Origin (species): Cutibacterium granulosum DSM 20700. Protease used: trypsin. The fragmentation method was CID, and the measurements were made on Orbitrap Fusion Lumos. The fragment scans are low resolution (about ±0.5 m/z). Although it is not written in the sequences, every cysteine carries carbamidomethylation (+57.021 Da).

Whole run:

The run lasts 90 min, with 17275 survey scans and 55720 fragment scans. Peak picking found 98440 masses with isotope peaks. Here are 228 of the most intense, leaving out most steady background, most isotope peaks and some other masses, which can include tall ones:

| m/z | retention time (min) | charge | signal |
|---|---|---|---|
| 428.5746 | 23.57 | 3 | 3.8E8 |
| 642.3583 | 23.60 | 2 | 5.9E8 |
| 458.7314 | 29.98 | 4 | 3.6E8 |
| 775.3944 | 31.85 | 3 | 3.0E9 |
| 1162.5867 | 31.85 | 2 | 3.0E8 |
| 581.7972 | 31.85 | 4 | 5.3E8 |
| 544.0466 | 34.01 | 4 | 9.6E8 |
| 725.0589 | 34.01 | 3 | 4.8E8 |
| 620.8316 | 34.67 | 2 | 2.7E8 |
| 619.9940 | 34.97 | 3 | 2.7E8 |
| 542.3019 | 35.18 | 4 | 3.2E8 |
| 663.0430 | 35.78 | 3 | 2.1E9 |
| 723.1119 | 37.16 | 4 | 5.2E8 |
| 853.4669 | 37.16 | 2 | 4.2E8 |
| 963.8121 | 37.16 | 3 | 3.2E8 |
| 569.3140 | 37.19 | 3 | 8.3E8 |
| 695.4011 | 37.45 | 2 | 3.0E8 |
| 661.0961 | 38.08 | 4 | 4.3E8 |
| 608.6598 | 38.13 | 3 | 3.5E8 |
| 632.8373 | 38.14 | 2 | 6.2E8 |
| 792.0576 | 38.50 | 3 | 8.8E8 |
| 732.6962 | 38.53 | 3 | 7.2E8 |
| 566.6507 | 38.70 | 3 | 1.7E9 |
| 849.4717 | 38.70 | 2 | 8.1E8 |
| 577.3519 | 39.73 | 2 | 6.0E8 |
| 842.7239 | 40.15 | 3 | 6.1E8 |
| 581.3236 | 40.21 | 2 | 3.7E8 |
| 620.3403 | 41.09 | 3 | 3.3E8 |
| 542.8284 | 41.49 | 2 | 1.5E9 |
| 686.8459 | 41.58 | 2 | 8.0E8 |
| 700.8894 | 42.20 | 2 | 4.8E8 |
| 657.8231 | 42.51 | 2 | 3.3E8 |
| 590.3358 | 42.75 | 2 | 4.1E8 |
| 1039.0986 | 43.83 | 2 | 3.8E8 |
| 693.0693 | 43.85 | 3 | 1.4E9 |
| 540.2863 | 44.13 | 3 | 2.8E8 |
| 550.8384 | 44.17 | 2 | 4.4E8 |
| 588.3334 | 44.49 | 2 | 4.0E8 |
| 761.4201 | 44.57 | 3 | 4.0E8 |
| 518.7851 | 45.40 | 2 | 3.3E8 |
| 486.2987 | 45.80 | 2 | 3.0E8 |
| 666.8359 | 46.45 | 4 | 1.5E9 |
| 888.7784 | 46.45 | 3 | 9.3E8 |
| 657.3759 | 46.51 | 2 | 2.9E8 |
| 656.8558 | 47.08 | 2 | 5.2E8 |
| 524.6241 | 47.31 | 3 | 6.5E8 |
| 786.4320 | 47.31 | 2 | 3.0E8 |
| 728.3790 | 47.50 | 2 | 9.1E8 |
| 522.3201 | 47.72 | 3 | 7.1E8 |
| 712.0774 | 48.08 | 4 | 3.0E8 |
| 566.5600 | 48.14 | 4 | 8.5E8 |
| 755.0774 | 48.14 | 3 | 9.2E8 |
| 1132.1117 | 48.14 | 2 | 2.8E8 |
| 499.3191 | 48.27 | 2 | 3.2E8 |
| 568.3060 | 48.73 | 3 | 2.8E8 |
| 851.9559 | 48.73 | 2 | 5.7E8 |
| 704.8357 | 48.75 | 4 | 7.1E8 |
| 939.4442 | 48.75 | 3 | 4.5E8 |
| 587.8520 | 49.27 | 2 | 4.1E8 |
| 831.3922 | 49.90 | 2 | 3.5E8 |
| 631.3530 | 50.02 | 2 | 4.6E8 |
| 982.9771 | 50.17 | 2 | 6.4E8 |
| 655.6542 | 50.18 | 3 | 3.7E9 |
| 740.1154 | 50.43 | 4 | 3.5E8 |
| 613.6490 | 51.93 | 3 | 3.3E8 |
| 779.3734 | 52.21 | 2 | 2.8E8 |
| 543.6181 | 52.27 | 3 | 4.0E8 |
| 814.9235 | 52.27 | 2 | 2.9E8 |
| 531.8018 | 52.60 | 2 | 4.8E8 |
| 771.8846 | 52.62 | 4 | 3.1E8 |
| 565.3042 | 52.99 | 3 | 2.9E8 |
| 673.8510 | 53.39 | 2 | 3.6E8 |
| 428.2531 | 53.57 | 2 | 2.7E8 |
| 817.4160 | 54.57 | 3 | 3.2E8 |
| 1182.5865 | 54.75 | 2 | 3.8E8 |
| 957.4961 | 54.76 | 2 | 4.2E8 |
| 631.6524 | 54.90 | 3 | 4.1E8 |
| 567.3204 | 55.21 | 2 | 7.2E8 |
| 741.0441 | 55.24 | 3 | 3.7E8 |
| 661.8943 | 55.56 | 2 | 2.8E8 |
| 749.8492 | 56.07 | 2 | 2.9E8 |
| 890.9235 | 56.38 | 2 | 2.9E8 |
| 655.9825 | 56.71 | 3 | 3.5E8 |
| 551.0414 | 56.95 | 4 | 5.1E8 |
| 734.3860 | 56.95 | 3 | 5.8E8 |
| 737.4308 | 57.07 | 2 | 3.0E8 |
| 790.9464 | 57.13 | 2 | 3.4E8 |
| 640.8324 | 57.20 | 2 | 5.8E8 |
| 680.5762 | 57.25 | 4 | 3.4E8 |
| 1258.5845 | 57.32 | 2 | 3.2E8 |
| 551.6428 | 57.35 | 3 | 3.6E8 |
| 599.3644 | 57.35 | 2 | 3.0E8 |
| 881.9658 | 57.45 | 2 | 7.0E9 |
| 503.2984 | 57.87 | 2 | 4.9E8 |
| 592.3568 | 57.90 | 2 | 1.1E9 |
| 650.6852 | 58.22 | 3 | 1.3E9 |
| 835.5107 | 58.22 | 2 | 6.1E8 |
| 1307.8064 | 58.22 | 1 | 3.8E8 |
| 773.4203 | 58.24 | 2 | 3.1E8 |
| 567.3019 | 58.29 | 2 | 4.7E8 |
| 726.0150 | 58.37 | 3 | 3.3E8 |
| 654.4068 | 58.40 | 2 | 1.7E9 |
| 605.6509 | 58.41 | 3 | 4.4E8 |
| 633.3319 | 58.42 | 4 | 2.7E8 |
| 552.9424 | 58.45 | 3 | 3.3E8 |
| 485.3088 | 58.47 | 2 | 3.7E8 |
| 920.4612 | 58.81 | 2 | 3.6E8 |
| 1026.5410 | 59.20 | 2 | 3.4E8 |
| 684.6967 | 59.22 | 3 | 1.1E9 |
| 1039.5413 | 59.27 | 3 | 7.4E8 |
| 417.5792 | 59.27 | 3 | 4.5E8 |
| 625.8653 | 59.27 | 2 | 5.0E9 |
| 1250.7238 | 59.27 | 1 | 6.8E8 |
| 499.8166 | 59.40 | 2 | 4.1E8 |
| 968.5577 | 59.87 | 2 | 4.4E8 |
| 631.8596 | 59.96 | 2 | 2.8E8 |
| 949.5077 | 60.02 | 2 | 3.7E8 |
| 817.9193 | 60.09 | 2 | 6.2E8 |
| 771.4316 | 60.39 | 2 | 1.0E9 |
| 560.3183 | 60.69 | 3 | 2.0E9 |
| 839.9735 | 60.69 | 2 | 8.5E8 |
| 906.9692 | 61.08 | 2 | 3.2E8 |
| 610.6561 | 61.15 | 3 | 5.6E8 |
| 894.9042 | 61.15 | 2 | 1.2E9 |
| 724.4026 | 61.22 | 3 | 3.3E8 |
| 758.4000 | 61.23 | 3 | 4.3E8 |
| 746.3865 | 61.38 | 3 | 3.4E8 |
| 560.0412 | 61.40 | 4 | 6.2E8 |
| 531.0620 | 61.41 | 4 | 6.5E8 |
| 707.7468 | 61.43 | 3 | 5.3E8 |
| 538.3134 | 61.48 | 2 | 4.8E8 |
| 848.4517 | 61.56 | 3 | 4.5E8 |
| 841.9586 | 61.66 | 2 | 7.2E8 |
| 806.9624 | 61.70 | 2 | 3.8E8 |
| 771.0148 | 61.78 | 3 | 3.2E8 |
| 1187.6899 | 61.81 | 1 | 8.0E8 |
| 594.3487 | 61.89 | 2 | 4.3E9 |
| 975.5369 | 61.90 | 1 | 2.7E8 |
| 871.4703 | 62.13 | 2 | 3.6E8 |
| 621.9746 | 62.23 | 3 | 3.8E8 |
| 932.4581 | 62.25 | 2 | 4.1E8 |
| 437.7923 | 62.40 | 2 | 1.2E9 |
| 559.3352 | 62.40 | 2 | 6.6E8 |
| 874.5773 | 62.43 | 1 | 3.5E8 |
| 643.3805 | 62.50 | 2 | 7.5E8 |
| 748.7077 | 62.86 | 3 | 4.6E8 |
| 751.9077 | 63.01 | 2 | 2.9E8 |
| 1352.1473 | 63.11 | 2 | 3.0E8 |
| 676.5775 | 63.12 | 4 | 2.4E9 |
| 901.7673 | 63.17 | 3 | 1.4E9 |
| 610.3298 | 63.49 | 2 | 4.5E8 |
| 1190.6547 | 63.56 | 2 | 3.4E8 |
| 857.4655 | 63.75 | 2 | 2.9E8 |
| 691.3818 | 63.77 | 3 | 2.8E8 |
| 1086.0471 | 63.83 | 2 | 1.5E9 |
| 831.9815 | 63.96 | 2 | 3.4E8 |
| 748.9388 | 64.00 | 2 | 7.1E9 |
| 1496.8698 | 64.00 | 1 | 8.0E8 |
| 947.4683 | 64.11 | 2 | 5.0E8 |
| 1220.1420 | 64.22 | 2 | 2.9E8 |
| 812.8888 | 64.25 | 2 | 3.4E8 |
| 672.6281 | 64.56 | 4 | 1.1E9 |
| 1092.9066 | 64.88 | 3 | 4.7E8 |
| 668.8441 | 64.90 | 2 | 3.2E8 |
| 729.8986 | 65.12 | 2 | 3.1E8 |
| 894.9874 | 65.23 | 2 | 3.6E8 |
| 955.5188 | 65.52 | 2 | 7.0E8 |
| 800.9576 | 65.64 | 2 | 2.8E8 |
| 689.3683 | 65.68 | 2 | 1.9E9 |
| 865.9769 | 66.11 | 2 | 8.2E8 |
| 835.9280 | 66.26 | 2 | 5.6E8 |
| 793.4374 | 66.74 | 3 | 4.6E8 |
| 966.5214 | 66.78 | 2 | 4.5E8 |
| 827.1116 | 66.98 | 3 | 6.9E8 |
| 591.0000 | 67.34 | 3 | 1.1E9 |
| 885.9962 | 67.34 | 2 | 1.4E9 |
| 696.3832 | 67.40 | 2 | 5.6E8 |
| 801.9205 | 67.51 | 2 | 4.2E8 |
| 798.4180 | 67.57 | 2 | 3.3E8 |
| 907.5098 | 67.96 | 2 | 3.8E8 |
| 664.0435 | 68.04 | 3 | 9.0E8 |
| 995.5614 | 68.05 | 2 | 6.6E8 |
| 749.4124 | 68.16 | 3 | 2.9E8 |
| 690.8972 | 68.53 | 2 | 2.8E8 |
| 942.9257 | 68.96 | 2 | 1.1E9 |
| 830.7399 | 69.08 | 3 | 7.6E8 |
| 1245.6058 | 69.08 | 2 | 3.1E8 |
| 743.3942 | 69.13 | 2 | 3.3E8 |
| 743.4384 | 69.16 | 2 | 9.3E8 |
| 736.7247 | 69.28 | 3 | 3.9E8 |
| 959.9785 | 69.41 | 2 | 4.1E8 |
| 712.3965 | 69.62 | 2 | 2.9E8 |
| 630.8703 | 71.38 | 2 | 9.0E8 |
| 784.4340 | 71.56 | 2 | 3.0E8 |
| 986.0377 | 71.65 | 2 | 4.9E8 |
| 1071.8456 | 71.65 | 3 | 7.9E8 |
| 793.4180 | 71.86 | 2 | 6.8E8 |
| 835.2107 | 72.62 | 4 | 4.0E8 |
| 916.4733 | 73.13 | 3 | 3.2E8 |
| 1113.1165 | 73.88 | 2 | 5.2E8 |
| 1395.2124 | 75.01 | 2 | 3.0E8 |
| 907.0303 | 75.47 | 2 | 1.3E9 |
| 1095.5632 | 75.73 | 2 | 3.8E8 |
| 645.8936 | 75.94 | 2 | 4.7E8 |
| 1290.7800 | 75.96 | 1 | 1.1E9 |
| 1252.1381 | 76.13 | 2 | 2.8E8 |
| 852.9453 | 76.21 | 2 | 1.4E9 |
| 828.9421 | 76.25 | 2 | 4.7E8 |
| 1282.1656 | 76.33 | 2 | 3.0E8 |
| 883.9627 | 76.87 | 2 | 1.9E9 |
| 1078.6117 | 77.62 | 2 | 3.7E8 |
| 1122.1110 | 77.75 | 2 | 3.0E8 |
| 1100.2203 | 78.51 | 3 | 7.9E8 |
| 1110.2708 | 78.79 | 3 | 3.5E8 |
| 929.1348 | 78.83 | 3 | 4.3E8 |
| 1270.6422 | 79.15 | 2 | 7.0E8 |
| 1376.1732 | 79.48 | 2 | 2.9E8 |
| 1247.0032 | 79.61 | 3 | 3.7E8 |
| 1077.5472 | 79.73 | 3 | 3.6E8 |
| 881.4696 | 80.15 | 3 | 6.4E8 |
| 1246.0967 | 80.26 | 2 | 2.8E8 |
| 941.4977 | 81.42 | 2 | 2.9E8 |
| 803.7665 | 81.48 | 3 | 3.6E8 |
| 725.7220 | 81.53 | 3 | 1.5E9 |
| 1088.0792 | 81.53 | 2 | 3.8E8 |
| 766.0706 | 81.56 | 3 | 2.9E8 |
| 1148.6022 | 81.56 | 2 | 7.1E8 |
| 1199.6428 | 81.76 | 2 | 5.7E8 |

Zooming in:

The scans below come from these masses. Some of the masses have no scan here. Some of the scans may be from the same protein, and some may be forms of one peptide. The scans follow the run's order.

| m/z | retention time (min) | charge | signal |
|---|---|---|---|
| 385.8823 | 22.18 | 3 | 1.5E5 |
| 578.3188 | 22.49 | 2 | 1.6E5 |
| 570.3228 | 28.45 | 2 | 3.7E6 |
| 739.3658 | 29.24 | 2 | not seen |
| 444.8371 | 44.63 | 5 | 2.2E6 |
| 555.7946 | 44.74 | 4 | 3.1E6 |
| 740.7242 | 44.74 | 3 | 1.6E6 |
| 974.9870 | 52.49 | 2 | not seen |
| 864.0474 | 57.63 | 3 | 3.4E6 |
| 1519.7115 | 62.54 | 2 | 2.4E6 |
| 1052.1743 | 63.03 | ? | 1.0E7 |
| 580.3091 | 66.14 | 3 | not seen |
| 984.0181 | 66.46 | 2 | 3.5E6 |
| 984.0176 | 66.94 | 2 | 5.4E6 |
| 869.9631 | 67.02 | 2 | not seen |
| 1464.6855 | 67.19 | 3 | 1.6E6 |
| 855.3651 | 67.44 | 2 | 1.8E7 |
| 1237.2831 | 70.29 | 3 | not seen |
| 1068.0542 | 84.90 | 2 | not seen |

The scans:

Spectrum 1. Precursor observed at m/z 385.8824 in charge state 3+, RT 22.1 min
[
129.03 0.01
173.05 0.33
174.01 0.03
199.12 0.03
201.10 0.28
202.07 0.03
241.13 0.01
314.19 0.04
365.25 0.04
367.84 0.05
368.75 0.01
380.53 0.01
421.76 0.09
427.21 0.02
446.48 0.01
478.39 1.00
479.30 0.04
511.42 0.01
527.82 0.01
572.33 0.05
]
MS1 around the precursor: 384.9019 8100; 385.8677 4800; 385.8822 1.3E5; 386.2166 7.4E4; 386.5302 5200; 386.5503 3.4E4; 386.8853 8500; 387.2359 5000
Assignment: TVILAM(+15.99)GAAHR [99%]
Protein: Thioredoxin reductase (H641_03043, U1F0H1)
Fragment matches: [(173.05, "a(2)"), (201.10, "b(2)"), (314.19, "b(3)"), (421.76, "y(8)^2"), (427.21, "b(4)"), (478.39, "y(9)^2")]

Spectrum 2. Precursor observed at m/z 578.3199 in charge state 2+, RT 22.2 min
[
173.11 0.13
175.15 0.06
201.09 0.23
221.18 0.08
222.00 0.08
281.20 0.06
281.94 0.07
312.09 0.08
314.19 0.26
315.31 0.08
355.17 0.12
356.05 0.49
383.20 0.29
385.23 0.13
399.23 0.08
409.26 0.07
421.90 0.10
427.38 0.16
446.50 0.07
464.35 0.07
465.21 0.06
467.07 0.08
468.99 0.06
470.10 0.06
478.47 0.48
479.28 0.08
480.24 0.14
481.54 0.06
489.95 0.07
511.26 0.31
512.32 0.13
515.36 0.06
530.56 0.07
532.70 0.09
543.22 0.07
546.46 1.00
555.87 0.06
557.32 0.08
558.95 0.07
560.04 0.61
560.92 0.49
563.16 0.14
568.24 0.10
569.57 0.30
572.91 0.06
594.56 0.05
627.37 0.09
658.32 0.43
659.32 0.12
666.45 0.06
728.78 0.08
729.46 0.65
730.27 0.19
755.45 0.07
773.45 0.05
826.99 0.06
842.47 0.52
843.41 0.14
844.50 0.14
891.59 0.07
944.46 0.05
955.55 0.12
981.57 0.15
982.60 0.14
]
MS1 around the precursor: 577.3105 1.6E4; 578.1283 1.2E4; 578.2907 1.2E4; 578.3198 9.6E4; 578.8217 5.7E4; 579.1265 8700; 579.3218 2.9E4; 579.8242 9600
Same neutral mass as scan 1, at another charge and at about the same time. Recurring here: that scan's b(2), b(3), b(4), y(8)^2 and y(9)^2.
Assignment: TVILAM(+15.99)GAAHR [99%]
Protein: Thioredoxin reductase (H641_03043, U1F0H1)
Fragment matches: [(173.11, "a(2)"), (175.15, "y(1)"), (201.09, "b(2)"), (312.09, "y(2)"), (314.19, "b(3)"), (383.20, "y(3)"), (399.23, "a(4)"), (409.26, "b(4)-H2O"), (421.90, "y(8)^2"), (427.38, "b(4)"), (478.47, "y(9)^2"), (511.26, "y(5)"), (512.32, "y(5) M+1"), (569.57, "precursor-H2O^2"), (627.37, "b(6)-H2O"), (658.32, "y(6)"), (659.32, "y(6) M+1"), (729.46, "y(7)"), (730.27, "y(7) M+1"), (755.45, "b(8)-H2O"), (773.45, "b(8)"), (842.47, "y(8)"), (843.41, "y(8) M+1"), (844.50, "b(9)"), (955.55, "y(9)"), (981.57, "b(10)")]

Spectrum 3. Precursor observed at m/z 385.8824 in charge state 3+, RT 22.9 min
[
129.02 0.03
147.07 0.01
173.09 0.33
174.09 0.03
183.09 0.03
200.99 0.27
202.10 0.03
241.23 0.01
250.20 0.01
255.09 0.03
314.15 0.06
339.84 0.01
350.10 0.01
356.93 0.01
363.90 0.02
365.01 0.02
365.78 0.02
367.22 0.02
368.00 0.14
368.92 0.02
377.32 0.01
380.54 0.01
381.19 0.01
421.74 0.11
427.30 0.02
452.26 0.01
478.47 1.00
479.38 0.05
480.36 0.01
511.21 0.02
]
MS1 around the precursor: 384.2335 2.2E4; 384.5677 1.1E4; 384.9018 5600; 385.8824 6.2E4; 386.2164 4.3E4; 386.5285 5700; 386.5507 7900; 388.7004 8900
The same precursor as scan 1. Shared peaks include that scan's b(2), b(3), b(4), y(8)^2 and y(9)^2.
Assignment: TVILAM(+15.99)GAAHR [90%]
Protein: Thioredoxin reductase (H641_03043, U1F0H1)
Fragment matches: [(173.09, "a(2)"), (183.09, "b(2)-H2O"), (200.99, "b(2)"), (314.15, "b(3)"), (421.74, "y(8)^2"), (427.30, "b(4)"), (478.47, "y(9)^2"), (511.21, "y(5)")]

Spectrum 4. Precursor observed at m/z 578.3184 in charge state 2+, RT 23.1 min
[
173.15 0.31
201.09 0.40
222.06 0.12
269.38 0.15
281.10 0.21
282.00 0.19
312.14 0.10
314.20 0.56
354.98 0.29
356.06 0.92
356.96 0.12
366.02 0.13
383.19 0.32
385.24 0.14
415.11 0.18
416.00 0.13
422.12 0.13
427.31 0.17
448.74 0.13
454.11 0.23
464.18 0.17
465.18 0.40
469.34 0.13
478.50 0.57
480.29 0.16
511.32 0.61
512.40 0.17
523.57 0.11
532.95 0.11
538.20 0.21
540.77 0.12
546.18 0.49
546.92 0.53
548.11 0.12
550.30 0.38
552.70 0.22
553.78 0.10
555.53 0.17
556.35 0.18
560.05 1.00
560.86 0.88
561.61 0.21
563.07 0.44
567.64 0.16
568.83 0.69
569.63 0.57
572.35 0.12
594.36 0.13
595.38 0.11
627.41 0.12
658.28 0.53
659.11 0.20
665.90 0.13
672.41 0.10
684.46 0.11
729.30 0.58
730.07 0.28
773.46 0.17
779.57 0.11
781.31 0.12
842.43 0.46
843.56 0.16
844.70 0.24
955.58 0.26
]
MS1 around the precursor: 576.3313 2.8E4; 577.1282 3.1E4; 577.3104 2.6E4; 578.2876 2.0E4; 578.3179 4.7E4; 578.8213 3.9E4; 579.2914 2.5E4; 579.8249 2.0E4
The same precursor as scan 2. Recurring here: scan 2's y(2), y(3), y(5), y(6), y(7), y(8), y(9) and y(9)^2.
Assignment: TVILAM(+15.99)GAAHR [99%]
Protein: Thioredoxin reductase (H641_03043, U1F0H1)
Fragment matches: [(173.15, "a(2)"), (201.09, "b(2)"), (312.14, "y(2)"), (314.20, "b(3)"), (383.19, "y(3)"), (427.31, "b(4)"), (454.11, "y(4)"), (478.50, "y(9)^2"), (480.29, "b(5)-H2O"), (511.32, "y(5)"), (512.40, "y(5) M+1"), (627.41, "b(6)-H2O"), (658.28, "y(6)"), (659.11, "y(6) M+1"), (729.30, "y(7)"), (773.46, "b(8)"), (842.43, "y(8)"), (843.56, "y(8) M+1"), (955.58, "y(9)")]

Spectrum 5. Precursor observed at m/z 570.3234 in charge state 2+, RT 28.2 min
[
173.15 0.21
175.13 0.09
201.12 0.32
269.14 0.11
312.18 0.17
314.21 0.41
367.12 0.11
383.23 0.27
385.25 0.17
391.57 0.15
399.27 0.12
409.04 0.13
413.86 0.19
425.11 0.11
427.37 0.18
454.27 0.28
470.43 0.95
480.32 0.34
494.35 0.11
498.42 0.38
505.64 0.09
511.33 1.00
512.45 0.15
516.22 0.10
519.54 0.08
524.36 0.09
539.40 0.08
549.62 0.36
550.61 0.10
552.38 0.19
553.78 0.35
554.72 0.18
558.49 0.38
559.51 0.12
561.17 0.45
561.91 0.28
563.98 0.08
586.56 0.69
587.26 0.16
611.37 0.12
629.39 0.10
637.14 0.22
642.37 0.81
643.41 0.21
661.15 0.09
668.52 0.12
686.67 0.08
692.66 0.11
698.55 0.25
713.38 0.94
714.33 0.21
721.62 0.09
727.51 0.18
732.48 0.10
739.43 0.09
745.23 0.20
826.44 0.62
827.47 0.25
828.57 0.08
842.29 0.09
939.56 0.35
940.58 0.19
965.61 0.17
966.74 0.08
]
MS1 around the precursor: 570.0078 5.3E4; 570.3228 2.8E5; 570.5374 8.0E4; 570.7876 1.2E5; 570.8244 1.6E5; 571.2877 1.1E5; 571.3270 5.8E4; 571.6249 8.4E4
Relative to scan 4, the neutral mass is about 15.99 Da lighter. Shared peaks include scan 4's b(2), b(3), b(4), y(2), y(3), y(4) and y(5). Moved by the same mass, divided by the ion's charge: scan 4's y(6) to 642.37, y(7) to 713.38, y(8) to 826.44, y(9) to 939.56, y(9)^2 to 470.43.
Assignment: TVILAMGAAHR [99%]
Protein: Thioredoxin reductase (H641_03043, U1F0H1)
Fragment matches: [(173.15, "a(2)"), (175.13, "y(1)"), (201.12, "b(2)"), (312.18, "y(2)"), (314.21, "b(3)"), (383.23, "y(3)"), (399.27, "a(4)"), (413.86, "y(8)^2"), (427.37, "b(4)"), (454.27, "y(4)"), (470.43, "y(9)^2"), (480.32, "b(5)-H2O"), (498.42, "b(5)"), (511.33, "y(5)"), (512.45, "y(5) M+1"), (561.17, "precursor-H2O^2"), (611.37, "b(6)-H2O"), (629.39, "b(6)"), (642.37, "y(6)"), (643.41, "y(6) M+1"), (713.38, "y(7)"), (714.33, "y(7) M+1"), (739.43, "b(8)-H2O"), (826.44, "y(8)"), (827.47, "y(8) M+1"), (939.56, "y(9)"), (940.58, "y(9) M+1"), (965.61, "b(10)"), (966.74, "b(10) M+1")]

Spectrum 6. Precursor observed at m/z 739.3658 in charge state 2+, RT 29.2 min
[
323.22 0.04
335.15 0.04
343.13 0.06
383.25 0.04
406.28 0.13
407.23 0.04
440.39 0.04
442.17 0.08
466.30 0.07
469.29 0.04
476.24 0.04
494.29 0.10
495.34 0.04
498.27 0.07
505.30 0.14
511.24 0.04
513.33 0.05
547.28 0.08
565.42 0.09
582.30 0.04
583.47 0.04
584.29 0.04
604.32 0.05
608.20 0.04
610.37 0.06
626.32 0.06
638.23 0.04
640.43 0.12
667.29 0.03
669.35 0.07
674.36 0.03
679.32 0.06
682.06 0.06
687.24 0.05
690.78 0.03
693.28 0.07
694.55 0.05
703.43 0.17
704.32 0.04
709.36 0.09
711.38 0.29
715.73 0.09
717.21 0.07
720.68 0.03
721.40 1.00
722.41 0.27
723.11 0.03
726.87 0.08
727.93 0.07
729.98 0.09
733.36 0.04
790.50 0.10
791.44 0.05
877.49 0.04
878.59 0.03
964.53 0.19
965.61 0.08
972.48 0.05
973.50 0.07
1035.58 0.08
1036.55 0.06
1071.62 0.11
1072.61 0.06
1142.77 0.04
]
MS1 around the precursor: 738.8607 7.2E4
Assignment: no peptide assigned

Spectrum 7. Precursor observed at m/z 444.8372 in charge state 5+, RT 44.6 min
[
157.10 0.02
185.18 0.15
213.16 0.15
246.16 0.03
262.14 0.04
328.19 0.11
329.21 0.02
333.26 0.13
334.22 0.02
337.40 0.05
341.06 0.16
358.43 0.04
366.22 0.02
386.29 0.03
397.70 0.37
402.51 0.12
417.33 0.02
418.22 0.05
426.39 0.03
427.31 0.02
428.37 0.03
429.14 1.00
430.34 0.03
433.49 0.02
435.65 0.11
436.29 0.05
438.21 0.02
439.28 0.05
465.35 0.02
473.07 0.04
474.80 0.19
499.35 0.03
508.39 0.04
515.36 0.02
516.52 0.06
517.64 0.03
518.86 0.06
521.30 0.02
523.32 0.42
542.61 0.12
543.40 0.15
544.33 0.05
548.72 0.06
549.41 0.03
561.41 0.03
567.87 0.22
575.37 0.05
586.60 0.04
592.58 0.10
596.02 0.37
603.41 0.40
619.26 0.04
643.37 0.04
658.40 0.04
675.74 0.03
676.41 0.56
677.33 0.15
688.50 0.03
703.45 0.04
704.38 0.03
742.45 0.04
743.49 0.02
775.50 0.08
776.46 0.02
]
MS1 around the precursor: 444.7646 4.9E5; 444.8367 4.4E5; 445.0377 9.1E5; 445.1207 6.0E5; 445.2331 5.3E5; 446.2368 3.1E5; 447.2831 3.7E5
Assignment: MPHVMFGGLTHRPAIELASR [99%]
Protein: Adenosylmethionine-8-amino-7-oxononanoate aminotransferase (bioA, A0A9X5R1Q5)
Fragment matches: [(262.14, "y(2)"), (333.26, "y(3)"), (366.22, "b(3)"), (429.14, "b(8)^2 or y(8)^2"), (465.35, "b(4)"), (542.61, "y(15)^3"), (592.58, "b(16)^3"), (596.02, "b(11)-H2O^2 or b(5)"), (688.50, "y(6)")]

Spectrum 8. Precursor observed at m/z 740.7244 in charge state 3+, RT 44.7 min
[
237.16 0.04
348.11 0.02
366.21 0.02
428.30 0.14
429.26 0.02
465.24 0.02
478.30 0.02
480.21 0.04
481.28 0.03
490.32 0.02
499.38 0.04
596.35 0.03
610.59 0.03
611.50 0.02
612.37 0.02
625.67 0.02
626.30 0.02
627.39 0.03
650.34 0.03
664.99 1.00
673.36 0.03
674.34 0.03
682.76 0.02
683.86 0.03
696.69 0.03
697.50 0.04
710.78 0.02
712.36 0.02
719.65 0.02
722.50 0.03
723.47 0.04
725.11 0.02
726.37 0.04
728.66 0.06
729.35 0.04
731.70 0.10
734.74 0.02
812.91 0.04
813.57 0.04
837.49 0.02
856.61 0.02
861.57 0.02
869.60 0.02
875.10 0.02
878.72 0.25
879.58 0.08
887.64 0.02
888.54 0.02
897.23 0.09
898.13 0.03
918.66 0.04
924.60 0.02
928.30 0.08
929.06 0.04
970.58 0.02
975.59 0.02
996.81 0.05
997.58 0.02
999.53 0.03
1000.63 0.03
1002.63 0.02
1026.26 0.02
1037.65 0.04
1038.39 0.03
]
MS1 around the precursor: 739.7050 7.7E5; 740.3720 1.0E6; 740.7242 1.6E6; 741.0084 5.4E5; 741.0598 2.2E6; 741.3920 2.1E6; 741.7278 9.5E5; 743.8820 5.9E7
Assignment: MPHVMFGGLTHRPAIELASR [99%]
Protein: Adenosylmethionine-8-amino-7-oxononanoate aminotransferase (bioA, A0A9X5R1Q5)
Fragment matches: [(428.30, "y(4)-H2O"), (429.26, "y(4)-H2O M+1"), (465.24, "b(4)"), (596.35, "b(5)"), (664.99, "y(18)^3"), (731.70, "b(13)^2"), (812.91, "y(15)^2"), (856.61, "y(8)"), (878.72, "y(16)^2"), (970.58, "b(9)")]

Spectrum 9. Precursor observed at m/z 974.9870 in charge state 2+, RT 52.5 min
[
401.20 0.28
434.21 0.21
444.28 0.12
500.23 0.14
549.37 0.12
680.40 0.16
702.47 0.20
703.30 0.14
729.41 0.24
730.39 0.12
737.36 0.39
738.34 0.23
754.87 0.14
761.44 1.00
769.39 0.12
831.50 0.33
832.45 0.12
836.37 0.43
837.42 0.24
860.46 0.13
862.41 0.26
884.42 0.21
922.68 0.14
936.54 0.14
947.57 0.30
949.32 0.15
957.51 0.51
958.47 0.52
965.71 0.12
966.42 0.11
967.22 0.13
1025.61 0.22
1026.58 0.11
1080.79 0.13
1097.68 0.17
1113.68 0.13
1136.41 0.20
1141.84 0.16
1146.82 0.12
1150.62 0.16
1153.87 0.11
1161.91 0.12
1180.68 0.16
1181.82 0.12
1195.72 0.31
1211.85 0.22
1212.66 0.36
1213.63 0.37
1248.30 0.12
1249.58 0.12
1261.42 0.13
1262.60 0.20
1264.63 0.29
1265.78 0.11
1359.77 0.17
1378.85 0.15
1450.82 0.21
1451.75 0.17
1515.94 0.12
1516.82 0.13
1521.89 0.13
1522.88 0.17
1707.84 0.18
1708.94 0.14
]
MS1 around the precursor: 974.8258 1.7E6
Assignment: IKWAWNSQVVGMDGETK [99%]
Protein: Thioredoxin reductase (H641_03043, U1F0H1)
Fragment matches: [(434.21, "y(4)"), (549.37, "y(5)"), (680.40, "y(6)"), (737.36, "y(7)"), (738.34, "y(7) M+1"), (761.44, "y(14)^2"), (836.37, "y(8)"), (837.42, "y(8) M+1"), (1113.68, "b(9)"), (1150.62, "y(11)"), (1195.72, "b(10)-NH3"), (1212.66, "b(10)"), (1264.63, "y(12)"), (1265.78, "y(12) M+1"), (1450.82, "y(13)"), (1451.75, "y(13) M+1"), (1521.89, "y(14)"), (1707.84, "y(15)"), (1708.94, "y(15) M+1")]

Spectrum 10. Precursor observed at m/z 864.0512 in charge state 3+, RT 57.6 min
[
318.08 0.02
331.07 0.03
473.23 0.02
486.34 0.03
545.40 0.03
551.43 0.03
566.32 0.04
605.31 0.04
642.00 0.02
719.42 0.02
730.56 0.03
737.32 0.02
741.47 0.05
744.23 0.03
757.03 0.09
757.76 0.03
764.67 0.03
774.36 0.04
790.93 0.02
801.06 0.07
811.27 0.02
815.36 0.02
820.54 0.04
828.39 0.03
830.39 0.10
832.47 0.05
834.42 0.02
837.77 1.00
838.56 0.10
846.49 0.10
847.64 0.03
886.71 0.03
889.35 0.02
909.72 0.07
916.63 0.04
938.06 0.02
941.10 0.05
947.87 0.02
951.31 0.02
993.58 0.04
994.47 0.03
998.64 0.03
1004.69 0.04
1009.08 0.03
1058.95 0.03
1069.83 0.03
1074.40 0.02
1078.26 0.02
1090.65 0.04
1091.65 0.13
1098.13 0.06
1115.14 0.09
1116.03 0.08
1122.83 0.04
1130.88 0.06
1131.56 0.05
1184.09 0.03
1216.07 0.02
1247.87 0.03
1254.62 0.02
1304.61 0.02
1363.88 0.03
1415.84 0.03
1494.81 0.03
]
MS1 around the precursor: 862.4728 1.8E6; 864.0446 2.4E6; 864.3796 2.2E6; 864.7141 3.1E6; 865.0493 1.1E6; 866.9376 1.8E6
Assignment: DFVGYDQ(+0.98)DHVWHPYGPMPAAMR [80%] / other [20%]
Protein: Adenosylmethionine-8-amino-7-oxononanoate aminotransferase (bioA, A0A9X5R1Q5), if the peptide is right
Fragment matches: [(545.40, "y(5)"), (757.03, "y(13)^2"), (830.39, "y(8)"), (993.58, "y(9)"), (994.47, "y(9) M+1"), (1090.65, "y(10)"), (1115.14, "y(19)^2")]

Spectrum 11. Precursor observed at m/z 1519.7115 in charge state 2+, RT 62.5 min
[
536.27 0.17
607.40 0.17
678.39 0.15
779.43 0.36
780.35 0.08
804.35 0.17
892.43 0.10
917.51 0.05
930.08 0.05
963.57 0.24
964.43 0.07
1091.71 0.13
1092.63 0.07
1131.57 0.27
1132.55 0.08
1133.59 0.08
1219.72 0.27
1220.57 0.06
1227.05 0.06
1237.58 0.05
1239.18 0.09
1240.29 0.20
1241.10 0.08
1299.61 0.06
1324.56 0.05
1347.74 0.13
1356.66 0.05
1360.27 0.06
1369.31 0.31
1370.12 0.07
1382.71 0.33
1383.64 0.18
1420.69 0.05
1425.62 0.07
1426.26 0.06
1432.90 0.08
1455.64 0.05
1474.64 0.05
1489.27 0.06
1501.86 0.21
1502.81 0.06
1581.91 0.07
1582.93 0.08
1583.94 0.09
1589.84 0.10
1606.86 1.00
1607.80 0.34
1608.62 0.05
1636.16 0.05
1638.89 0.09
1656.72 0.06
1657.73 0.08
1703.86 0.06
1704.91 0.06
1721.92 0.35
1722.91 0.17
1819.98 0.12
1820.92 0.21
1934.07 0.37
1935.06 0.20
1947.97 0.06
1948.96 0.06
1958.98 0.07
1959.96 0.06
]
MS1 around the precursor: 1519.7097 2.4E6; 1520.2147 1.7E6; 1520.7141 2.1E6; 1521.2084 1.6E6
Assignment: TSLPGVFACGDLVDSHYQQAITAAGSGCR [99%]
Protein: Thioredoxin reductase (H641_03043, U1F0H1)
Fragment matches: [(536.27, "y(5)"), (607.40, "y(6)"), (678.39, "y(7)"), (779.43, "y(8)"), (780.35, "y(8) M+1"), (804.35, "y(15)^2"), (892.43, "y(9)"), (963.57, "y(10)"), (964.43, "y(10) M+1"), (1091.71, "y(11)"), (1092.63, "y(11) M+1"), (1219.72, "y(12)"), (1220.57, "y(12) M+1"), (1299.61, "b(13)-H2O"), (1360.27, "y(26)-H2O^2"), (1369.31, "y(26)^2"), (1382.71, "y(13)"), (1383.64, "y(13) M+1"), (1432.90, "b(14) or b(28)^2"), (1501.86, "b(15)-H2O or y(14)-H2O"), (1589.84, "y(15)-NH3"), (1606.86, "y(15)"), (1607.80, "y(15) M+1"), (1638.89, "b(16)-H2O"), (1703.86, "y(16)-H2O"), (1721.92, "y(16)"), (1722.91, "y(16) M+1"), (1819.98, "b(17)"), (1820.92, "y(17)"), (1934.07, "y(18)"), (1935.06, "y(18) M+1"), (1947.97, "b(18)"), (1948.96, "b(18) M+1")]

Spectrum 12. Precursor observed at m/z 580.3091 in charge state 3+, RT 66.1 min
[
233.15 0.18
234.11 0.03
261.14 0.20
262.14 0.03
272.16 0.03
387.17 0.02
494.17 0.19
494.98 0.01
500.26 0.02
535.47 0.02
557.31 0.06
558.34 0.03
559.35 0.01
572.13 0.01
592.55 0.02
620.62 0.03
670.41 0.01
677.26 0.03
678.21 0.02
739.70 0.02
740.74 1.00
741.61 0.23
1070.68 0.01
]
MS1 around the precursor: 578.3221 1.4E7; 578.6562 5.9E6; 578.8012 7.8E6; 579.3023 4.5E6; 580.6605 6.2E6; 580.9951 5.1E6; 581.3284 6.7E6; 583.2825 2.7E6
Assignment: HLEVSGVFEAIGLDPR [90%]
Protein: Thioredoxin reductase (H641_03043, U1F0H1)
Fragment matches: [(233.15, "b(2)-H2O"), (272.16, "y(2)"), (387.17, "y(3)"), (557.31, "y(5)"), (620.62, "b(12)^2"), (670.41, "y(6)"), (677.26, "b(13)^2")]

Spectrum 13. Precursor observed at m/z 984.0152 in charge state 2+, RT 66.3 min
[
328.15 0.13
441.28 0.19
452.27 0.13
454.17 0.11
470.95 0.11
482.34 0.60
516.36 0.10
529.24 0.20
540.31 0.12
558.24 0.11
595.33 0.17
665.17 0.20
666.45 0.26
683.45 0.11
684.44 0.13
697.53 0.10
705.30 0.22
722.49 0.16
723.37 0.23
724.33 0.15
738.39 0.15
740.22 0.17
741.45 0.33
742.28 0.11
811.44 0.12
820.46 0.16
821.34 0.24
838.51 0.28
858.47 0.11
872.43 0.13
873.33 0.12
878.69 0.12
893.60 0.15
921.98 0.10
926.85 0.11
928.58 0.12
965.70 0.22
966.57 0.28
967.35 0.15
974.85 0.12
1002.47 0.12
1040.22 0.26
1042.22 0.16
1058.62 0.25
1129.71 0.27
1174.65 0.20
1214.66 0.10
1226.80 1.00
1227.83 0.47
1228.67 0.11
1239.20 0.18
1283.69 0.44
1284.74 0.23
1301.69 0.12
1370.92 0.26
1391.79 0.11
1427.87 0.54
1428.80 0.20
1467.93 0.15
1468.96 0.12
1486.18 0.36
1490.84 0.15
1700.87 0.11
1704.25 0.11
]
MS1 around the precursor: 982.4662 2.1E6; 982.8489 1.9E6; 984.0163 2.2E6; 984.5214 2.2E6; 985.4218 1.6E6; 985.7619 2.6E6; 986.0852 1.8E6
Assignment: DVIIVGSGPAGYTAAIYSGR [99%]
Protein: Thioredoxin reductase (H641_03043, U1F0H1)
Fragment matches: [(328.15, "b(3)"), (441.28, "b(4)"), (482.34, "y(4)"), (540.31, "b(5)"), (595.33, "y(5)"), (666.45, "y(6) or b(7)-H2O"), (684.44, "b(7)"), (741.45, "b(8)"), (742.28, "b(8) M+1"), (838.51, "y(8) or b(9)"), (926.85, "y(19)^2"), (966.57, "b(11)"), (1058.62, "y(10)"), (1129.71, "b(12) or y(11)"), (1226.80, "y(12)"), (1227.83, "y(12) M+1"), (1283.69, "y(13)"), (1284.74, "y(13) M+1"), (1301.69, "b(14)"), (1427.87, "y(15)"), (1428.80, "y(15) M+1"), (1467.93, "b(16)-H2O"), (1468.96, "b(16)-H2O M+1")]

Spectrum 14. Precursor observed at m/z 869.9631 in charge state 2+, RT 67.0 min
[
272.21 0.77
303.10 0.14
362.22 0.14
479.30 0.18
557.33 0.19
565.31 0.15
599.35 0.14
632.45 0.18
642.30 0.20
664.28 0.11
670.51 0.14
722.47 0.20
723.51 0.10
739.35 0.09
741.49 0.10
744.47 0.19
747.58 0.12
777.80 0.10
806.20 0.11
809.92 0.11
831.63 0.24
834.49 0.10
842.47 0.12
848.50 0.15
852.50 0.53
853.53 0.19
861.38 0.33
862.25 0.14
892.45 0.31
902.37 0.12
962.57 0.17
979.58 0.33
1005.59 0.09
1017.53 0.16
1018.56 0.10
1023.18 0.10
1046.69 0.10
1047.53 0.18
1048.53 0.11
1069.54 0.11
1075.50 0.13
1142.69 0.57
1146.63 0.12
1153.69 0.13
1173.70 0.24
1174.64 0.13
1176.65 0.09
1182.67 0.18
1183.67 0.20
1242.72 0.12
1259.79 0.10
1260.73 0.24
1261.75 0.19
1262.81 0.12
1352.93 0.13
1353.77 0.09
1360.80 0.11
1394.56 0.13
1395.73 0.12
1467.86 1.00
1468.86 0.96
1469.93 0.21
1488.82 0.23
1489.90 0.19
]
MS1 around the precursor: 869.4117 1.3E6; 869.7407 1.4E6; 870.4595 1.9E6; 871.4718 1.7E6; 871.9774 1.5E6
The same neutral mass as scan 12, at another charge. Shared peaks include scan 12's y(2), y(5) and y(6).
Assignment: HLEVSGVFEAIGLDPR [99%]
Protein: Thioredoxin reductase (H641_03043, U1F0H1)
Fragment matches: [(272.21, "y(2)"), (362.22, "b(3)-H2O"), (479.30, "b(4)"), (557.33, "y(5)"), (670.51, "y(6)"), (722.47, "b(7)"), (741.49, "y(7)"), (852.50, "y(8)-H2O or b(8)-NH3"), (861.38, "precursor-H2O^2"), (1017.53, "y(9)"), (1018.56, "y(9) M+1"), (1069.54, "b(10)"), (1173.70, "y(11)"), (1174.64, "y(11) M+1"), (1182.67, "b(11)"), (1242.72, "y(12)-H2O"), (1260.73, "y(12)"), (1261.75, "y(12) M+1"), (1467.86, "b(14)"), (1468.86, "b(14) M+1"), (1488.82, "y(14)"), (1489.90, "y(14) M+1")]

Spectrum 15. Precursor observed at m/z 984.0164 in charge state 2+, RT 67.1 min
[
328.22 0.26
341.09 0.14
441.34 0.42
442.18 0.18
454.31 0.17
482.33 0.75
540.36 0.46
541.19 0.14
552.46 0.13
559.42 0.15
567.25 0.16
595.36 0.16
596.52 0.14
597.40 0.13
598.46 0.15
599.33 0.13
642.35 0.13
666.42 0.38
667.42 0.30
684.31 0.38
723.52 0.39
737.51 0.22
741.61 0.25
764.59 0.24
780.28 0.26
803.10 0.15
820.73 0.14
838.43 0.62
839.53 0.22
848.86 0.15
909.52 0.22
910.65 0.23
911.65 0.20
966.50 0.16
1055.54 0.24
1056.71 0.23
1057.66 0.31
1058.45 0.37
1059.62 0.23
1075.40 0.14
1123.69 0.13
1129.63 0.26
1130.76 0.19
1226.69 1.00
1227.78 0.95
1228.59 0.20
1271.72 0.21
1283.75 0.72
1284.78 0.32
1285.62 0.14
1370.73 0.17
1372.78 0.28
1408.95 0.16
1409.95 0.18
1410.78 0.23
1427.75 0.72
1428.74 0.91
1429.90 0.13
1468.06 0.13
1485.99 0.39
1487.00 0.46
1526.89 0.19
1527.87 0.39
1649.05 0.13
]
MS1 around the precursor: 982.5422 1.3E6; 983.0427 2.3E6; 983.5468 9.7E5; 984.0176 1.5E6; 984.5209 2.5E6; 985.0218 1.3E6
The same precursor as scan 13. The peaks in common include that scan's b(8), b(11), y(4), y(5), y(10), y(12), y(13) and y(15).
Assignment: DVIIVGSGPAGYTAAIYSGR [99%]
Protein: Thioredoxin reductase (H641_03043, U1F0H1)
Fragment matches: [(328.22, "b(3)"), (441.34, "b(4)"), (482.33, "y(4)"), (540.36, "b(5)"), (541.19, "b(5) M+1"), (595.36, "y(5)"), (597.40, "b(6)"), (642.35, "y(13)^2"), (666.42, "y(6)"), (684.31, "b(7)"), (723.52, "b(8)-H2O"), (737.51, "y(7)"), (741.61, "b(8)"), (820.73, "y(17)^2"), (838.43, "y(8) or b(9)"), (909.52, "b(10)"), (966.50, "b(11)"), (1058.45, "y(10)"), (1059.62, "y(10) M+1"), (1129.63, "y(11) or b(12)"), (1226.69, "y(12)"), (1227.78, "y(12) M+1"), (1283.75, "y(13)"), (1284.78, "y(13) M+1"), (1370.73, "y(14)"), (1372.78, "b(15)"), (1410.78, "y(15)-NH3"), (1427.75, "y(15)"), (1485.99, "b(16)"), (1487.00, "b(16) M+1"), (1526.89, "y(16)"), (1649.05, "b(17)")]

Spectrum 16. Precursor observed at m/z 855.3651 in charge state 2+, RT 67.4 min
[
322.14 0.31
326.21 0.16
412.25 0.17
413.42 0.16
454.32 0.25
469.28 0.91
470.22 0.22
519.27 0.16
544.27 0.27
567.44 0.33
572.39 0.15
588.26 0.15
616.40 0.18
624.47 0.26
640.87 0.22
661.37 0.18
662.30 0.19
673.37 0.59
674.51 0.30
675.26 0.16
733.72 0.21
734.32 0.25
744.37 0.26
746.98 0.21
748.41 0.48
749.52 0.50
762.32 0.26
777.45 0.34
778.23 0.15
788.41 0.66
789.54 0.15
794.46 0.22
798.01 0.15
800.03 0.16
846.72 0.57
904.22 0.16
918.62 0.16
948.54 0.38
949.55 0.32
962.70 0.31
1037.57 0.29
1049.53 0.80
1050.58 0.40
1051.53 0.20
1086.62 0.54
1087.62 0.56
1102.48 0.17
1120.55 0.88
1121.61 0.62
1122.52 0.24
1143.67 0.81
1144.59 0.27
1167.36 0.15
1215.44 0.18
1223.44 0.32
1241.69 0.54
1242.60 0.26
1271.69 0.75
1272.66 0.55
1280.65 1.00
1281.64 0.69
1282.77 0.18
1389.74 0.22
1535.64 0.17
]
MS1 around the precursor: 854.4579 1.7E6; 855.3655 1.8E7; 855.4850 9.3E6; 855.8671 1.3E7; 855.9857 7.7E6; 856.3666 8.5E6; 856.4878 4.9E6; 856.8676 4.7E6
Assignment: GVSWCATCDGFFFR [99%]
Protein: Thioredoxin reductase (H641_03043, U1F0H1)
Fragment matches: [(322.14, "y(2)"), (412.25, "b(4)-H2O"), (469.28, "y(3)"), (470.22, "y(3) M+1"), (572.39, "b(5)-H2O"), (616.40, "y(4)"), (640.87, "y(10)^2"), (661.37, "b(6)"), (673.37, "y(5)"), (674.51, "y(5) M+1"), (744.37, "b(7)-H2O"), (762.32, "b(7)"), (777.45, "y(12)^2"), (788.41, "y(6)"), (789.54, "y(6) M+1"), (846.72, "precursor-H2O^2"), (948.54, "y(7)"), (1037.57, "b(9)"), (1049.53, "y(8)"), (1050.58, "y(8) M+1"), (1102.48, "y(9)-H2O"), (1120.55, "y(9)"), (1121.61, "y(9) M+1"), (1280.65, "y(10)"), (1281.64, "y(10) M+1"), (1535.64, "b(13)")]

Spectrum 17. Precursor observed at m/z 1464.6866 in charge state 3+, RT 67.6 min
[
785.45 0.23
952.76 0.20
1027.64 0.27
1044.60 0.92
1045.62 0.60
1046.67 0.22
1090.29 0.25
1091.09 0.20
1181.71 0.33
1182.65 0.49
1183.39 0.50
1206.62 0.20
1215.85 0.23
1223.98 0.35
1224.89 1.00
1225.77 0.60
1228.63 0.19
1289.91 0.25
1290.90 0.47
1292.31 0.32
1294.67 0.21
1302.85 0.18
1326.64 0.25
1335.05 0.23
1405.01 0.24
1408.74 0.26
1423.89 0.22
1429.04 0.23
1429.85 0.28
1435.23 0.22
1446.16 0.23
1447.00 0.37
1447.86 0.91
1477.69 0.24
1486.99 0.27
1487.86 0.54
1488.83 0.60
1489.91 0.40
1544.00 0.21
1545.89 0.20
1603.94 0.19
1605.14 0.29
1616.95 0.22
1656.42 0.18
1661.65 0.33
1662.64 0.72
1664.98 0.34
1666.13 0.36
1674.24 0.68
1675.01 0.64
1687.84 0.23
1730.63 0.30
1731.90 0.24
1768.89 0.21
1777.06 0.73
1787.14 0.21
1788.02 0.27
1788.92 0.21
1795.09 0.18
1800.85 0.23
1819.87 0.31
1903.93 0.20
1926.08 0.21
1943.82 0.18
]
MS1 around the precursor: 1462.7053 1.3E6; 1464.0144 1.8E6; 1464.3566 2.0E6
Assignment: not identified

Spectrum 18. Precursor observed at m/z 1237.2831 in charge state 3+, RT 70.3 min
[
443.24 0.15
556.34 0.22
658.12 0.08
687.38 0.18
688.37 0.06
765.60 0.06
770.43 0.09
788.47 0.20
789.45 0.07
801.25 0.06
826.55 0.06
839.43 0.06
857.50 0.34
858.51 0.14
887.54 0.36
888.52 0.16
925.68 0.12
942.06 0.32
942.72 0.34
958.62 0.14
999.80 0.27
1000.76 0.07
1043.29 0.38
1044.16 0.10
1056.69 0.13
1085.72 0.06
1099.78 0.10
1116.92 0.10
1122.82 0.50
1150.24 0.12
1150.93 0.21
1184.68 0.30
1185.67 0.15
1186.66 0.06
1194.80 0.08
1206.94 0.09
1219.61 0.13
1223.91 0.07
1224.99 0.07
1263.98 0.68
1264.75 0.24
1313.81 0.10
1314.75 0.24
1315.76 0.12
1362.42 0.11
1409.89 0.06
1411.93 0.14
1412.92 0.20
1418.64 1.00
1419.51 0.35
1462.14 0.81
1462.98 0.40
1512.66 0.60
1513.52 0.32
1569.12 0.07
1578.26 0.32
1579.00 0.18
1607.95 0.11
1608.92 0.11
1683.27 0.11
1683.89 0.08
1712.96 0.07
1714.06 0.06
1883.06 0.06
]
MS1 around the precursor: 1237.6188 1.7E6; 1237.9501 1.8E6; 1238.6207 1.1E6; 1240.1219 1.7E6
Assignment: (+42.01)-STDPIMTSPLVGGITLSDPGQASKPSTAAPTNDGEVR [99%]
Protein: Thioredoxin reductase (H641_03043, U1F0H1)
Fragment matches: [(443.24, "b(4)"), (556.34, "b(5)"), (658.12, "y(13)^2"), (687.38, "b(6)"), (688.37, "b(6) M+1"), (765.60, "y(15)^2"), (770.43, "b(7)-H2O"), (788.47, "b(7)"), (789.45, "b(7) M+1"), (801.25, "y(16)^2"), (857.50, "b(8)-H2O"), (858.51, "b(8)-H2O M+1"), (887.54, "y(8)"), (888.52, "y(8) M+1"), (942.06, "y(19)^2"), (958.62, "y(9)"), (999.80, "y(20)^2"), (1043.29, "y(21)^2"), (1085.72, "b(10)"), (1099.78, "y(22)^2"), (1150.24, "y(23)^2"), (1184.68, "b(11)"), (1185.67, "b(11) M+1"), (1206.94, "y(24)^2"), (1263.98, "y(26)^2"), (1314.75, "y(13)"), (1315.76, "y(13) M+1"), (1411.93, "b(14)"), (1418.64, "y(29)^2"), (1462.14, "y(30)^2"), (1512.66, "y(31)^2"), (1569.12, "y(32)-H2O^2"), (1578.26, "y(32)^2"), (1607.95, "b(16)-H2O"), (1608.92, "b(16)-H2O M+1"), (1683.27, "y(34)^2"), (1712.96, "b(17)"), (1714.06, "b(17) M+1"), (1883.06, "y(19)")]

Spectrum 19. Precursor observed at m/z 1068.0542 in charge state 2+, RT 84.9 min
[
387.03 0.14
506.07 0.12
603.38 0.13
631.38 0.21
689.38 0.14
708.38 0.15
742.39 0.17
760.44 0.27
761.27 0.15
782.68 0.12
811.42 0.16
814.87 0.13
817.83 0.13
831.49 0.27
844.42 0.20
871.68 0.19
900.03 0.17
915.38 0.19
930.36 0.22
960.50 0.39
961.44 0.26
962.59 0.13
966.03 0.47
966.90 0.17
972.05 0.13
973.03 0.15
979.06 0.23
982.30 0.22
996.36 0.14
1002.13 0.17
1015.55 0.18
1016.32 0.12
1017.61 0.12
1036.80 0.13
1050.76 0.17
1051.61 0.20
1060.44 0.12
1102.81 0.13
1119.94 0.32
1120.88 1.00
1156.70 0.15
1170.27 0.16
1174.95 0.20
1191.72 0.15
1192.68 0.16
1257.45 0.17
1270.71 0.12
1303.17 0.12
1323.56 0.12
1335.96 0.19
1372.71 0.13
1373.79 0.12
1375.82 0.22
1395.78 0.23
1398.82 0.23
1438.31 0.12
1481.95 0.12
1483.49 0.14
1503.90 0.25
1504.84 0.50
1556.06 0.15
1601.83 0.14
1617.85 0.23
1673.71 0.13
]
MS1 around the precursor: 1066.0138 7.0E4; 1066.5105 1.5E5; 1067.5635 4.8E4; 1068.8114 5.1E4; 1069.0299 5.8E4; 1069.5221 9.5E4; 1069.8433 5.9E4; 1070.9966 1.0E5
Assignment: FGAELITDDIVEANLSGEIK with an M+1 precursor [75%] / other [25%]
Protein: Thioredoxin reductase (H641_03043, U1F0H1), if the peptide is right
Fragment matches: [(603.38, "a(6)"), (631.38, "b(6)"), (742.39, "y(7)-H2O"), (760.44, "y(7)"), (761.27, "y(7) M+1"), (831.49, "y(8)"), (960.50, "y(9)"), (961.44, "y(9) M+1"), (1156.70, "b(11)-H2O"), (1270.71, "y(12)-NH3"), (1503.90, "y(14)"), (1601.83, "b(15)")]

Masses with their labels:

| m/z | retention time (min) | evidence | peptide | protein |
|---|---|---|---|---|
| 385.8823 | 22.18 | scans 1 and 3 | TVILAM(+15.99)GAAHR | Thioredoxin reductase (U1F0H1) |
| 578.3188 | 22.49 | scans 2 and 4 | TVILAM(+15.99)GAAHR | Thioredoxin reductase (U1F0H1) |
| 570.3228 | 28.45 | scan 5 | TVILAMGAAHR | Thioredoxin reductase (U1F0H1) |
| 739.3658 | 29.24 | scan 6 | unknown | - |
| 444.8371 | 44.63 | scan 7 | MPHVMFGGLTHRPAIELASR | bioA |
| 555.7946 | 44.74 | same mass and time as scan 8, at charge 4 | MPHVMFGGLTHRPAIELASR | bioA |
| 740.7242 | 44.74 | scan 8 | MPHVMFGGLTHRPAIELASR | bioA |
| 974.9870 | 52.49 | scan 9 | IKWAWNSQVVGMDGETK | Thioredoxin reductase (U1F0H1) |
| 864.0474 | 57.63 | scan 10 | DFVGYDQ(+0.98)DHVWHPYGPMPAAMR (uncertain) | bioA, if the peptide is right |
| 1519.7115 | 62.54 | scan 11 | TSLPGVFACGDLVDSHYQQAITAAGSGCR | Thioredoxin reductase (U1F0H1) |
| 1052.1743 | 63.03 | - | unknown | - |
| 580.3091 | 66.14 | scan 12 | HLEVSGVFEAIGLDPR | Thioredoxin reductase (U1F0H1) |
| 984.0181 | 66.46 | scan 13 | DVIIVGSGPAGYTAAIYSGR | Thioredoxin reductase (U1F0H1) |
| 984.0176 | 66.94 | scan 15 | DVIIVGSGPAGYTAAIYSGR | Thioredoxin reductase (U1F0H1) |
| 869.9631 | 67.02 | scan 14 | HLEVSGVFEAIGLDPR | Thioredoxin reductase (U1F0H1) |
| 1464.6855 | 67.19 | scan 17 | unknown | - |
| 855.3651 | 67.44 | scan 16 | GVSWCATCDGFFFR | Thioredoxin reductase (U1F0H1) |
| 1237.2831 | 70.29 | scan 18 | (+42.01)-STDPIMTSPLVGGITLSDPGQASKPSTAAPTNDGEVR | Thioredoxin reductase (U1F0H1) |
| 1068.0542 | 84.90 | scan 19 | FGAELITDDIVEANLSGEIK with an M+1 precursor (uncertain) | Thioredoxin reductase (U1F0H1), if the peptide is right |

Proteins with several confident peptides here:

- Scans 1, 2, 3, 4, 5, 9, 11, 12, 13, 14, 15, 16 and 18: 7 peptides of Thioredoxin reductase (H641_03043, U1F0H1). These scans cover residues 2-58, 141-151, 165-178, 230-246, 262-277 and 302-330 of its 341 residues. Scan 19 may belong here too.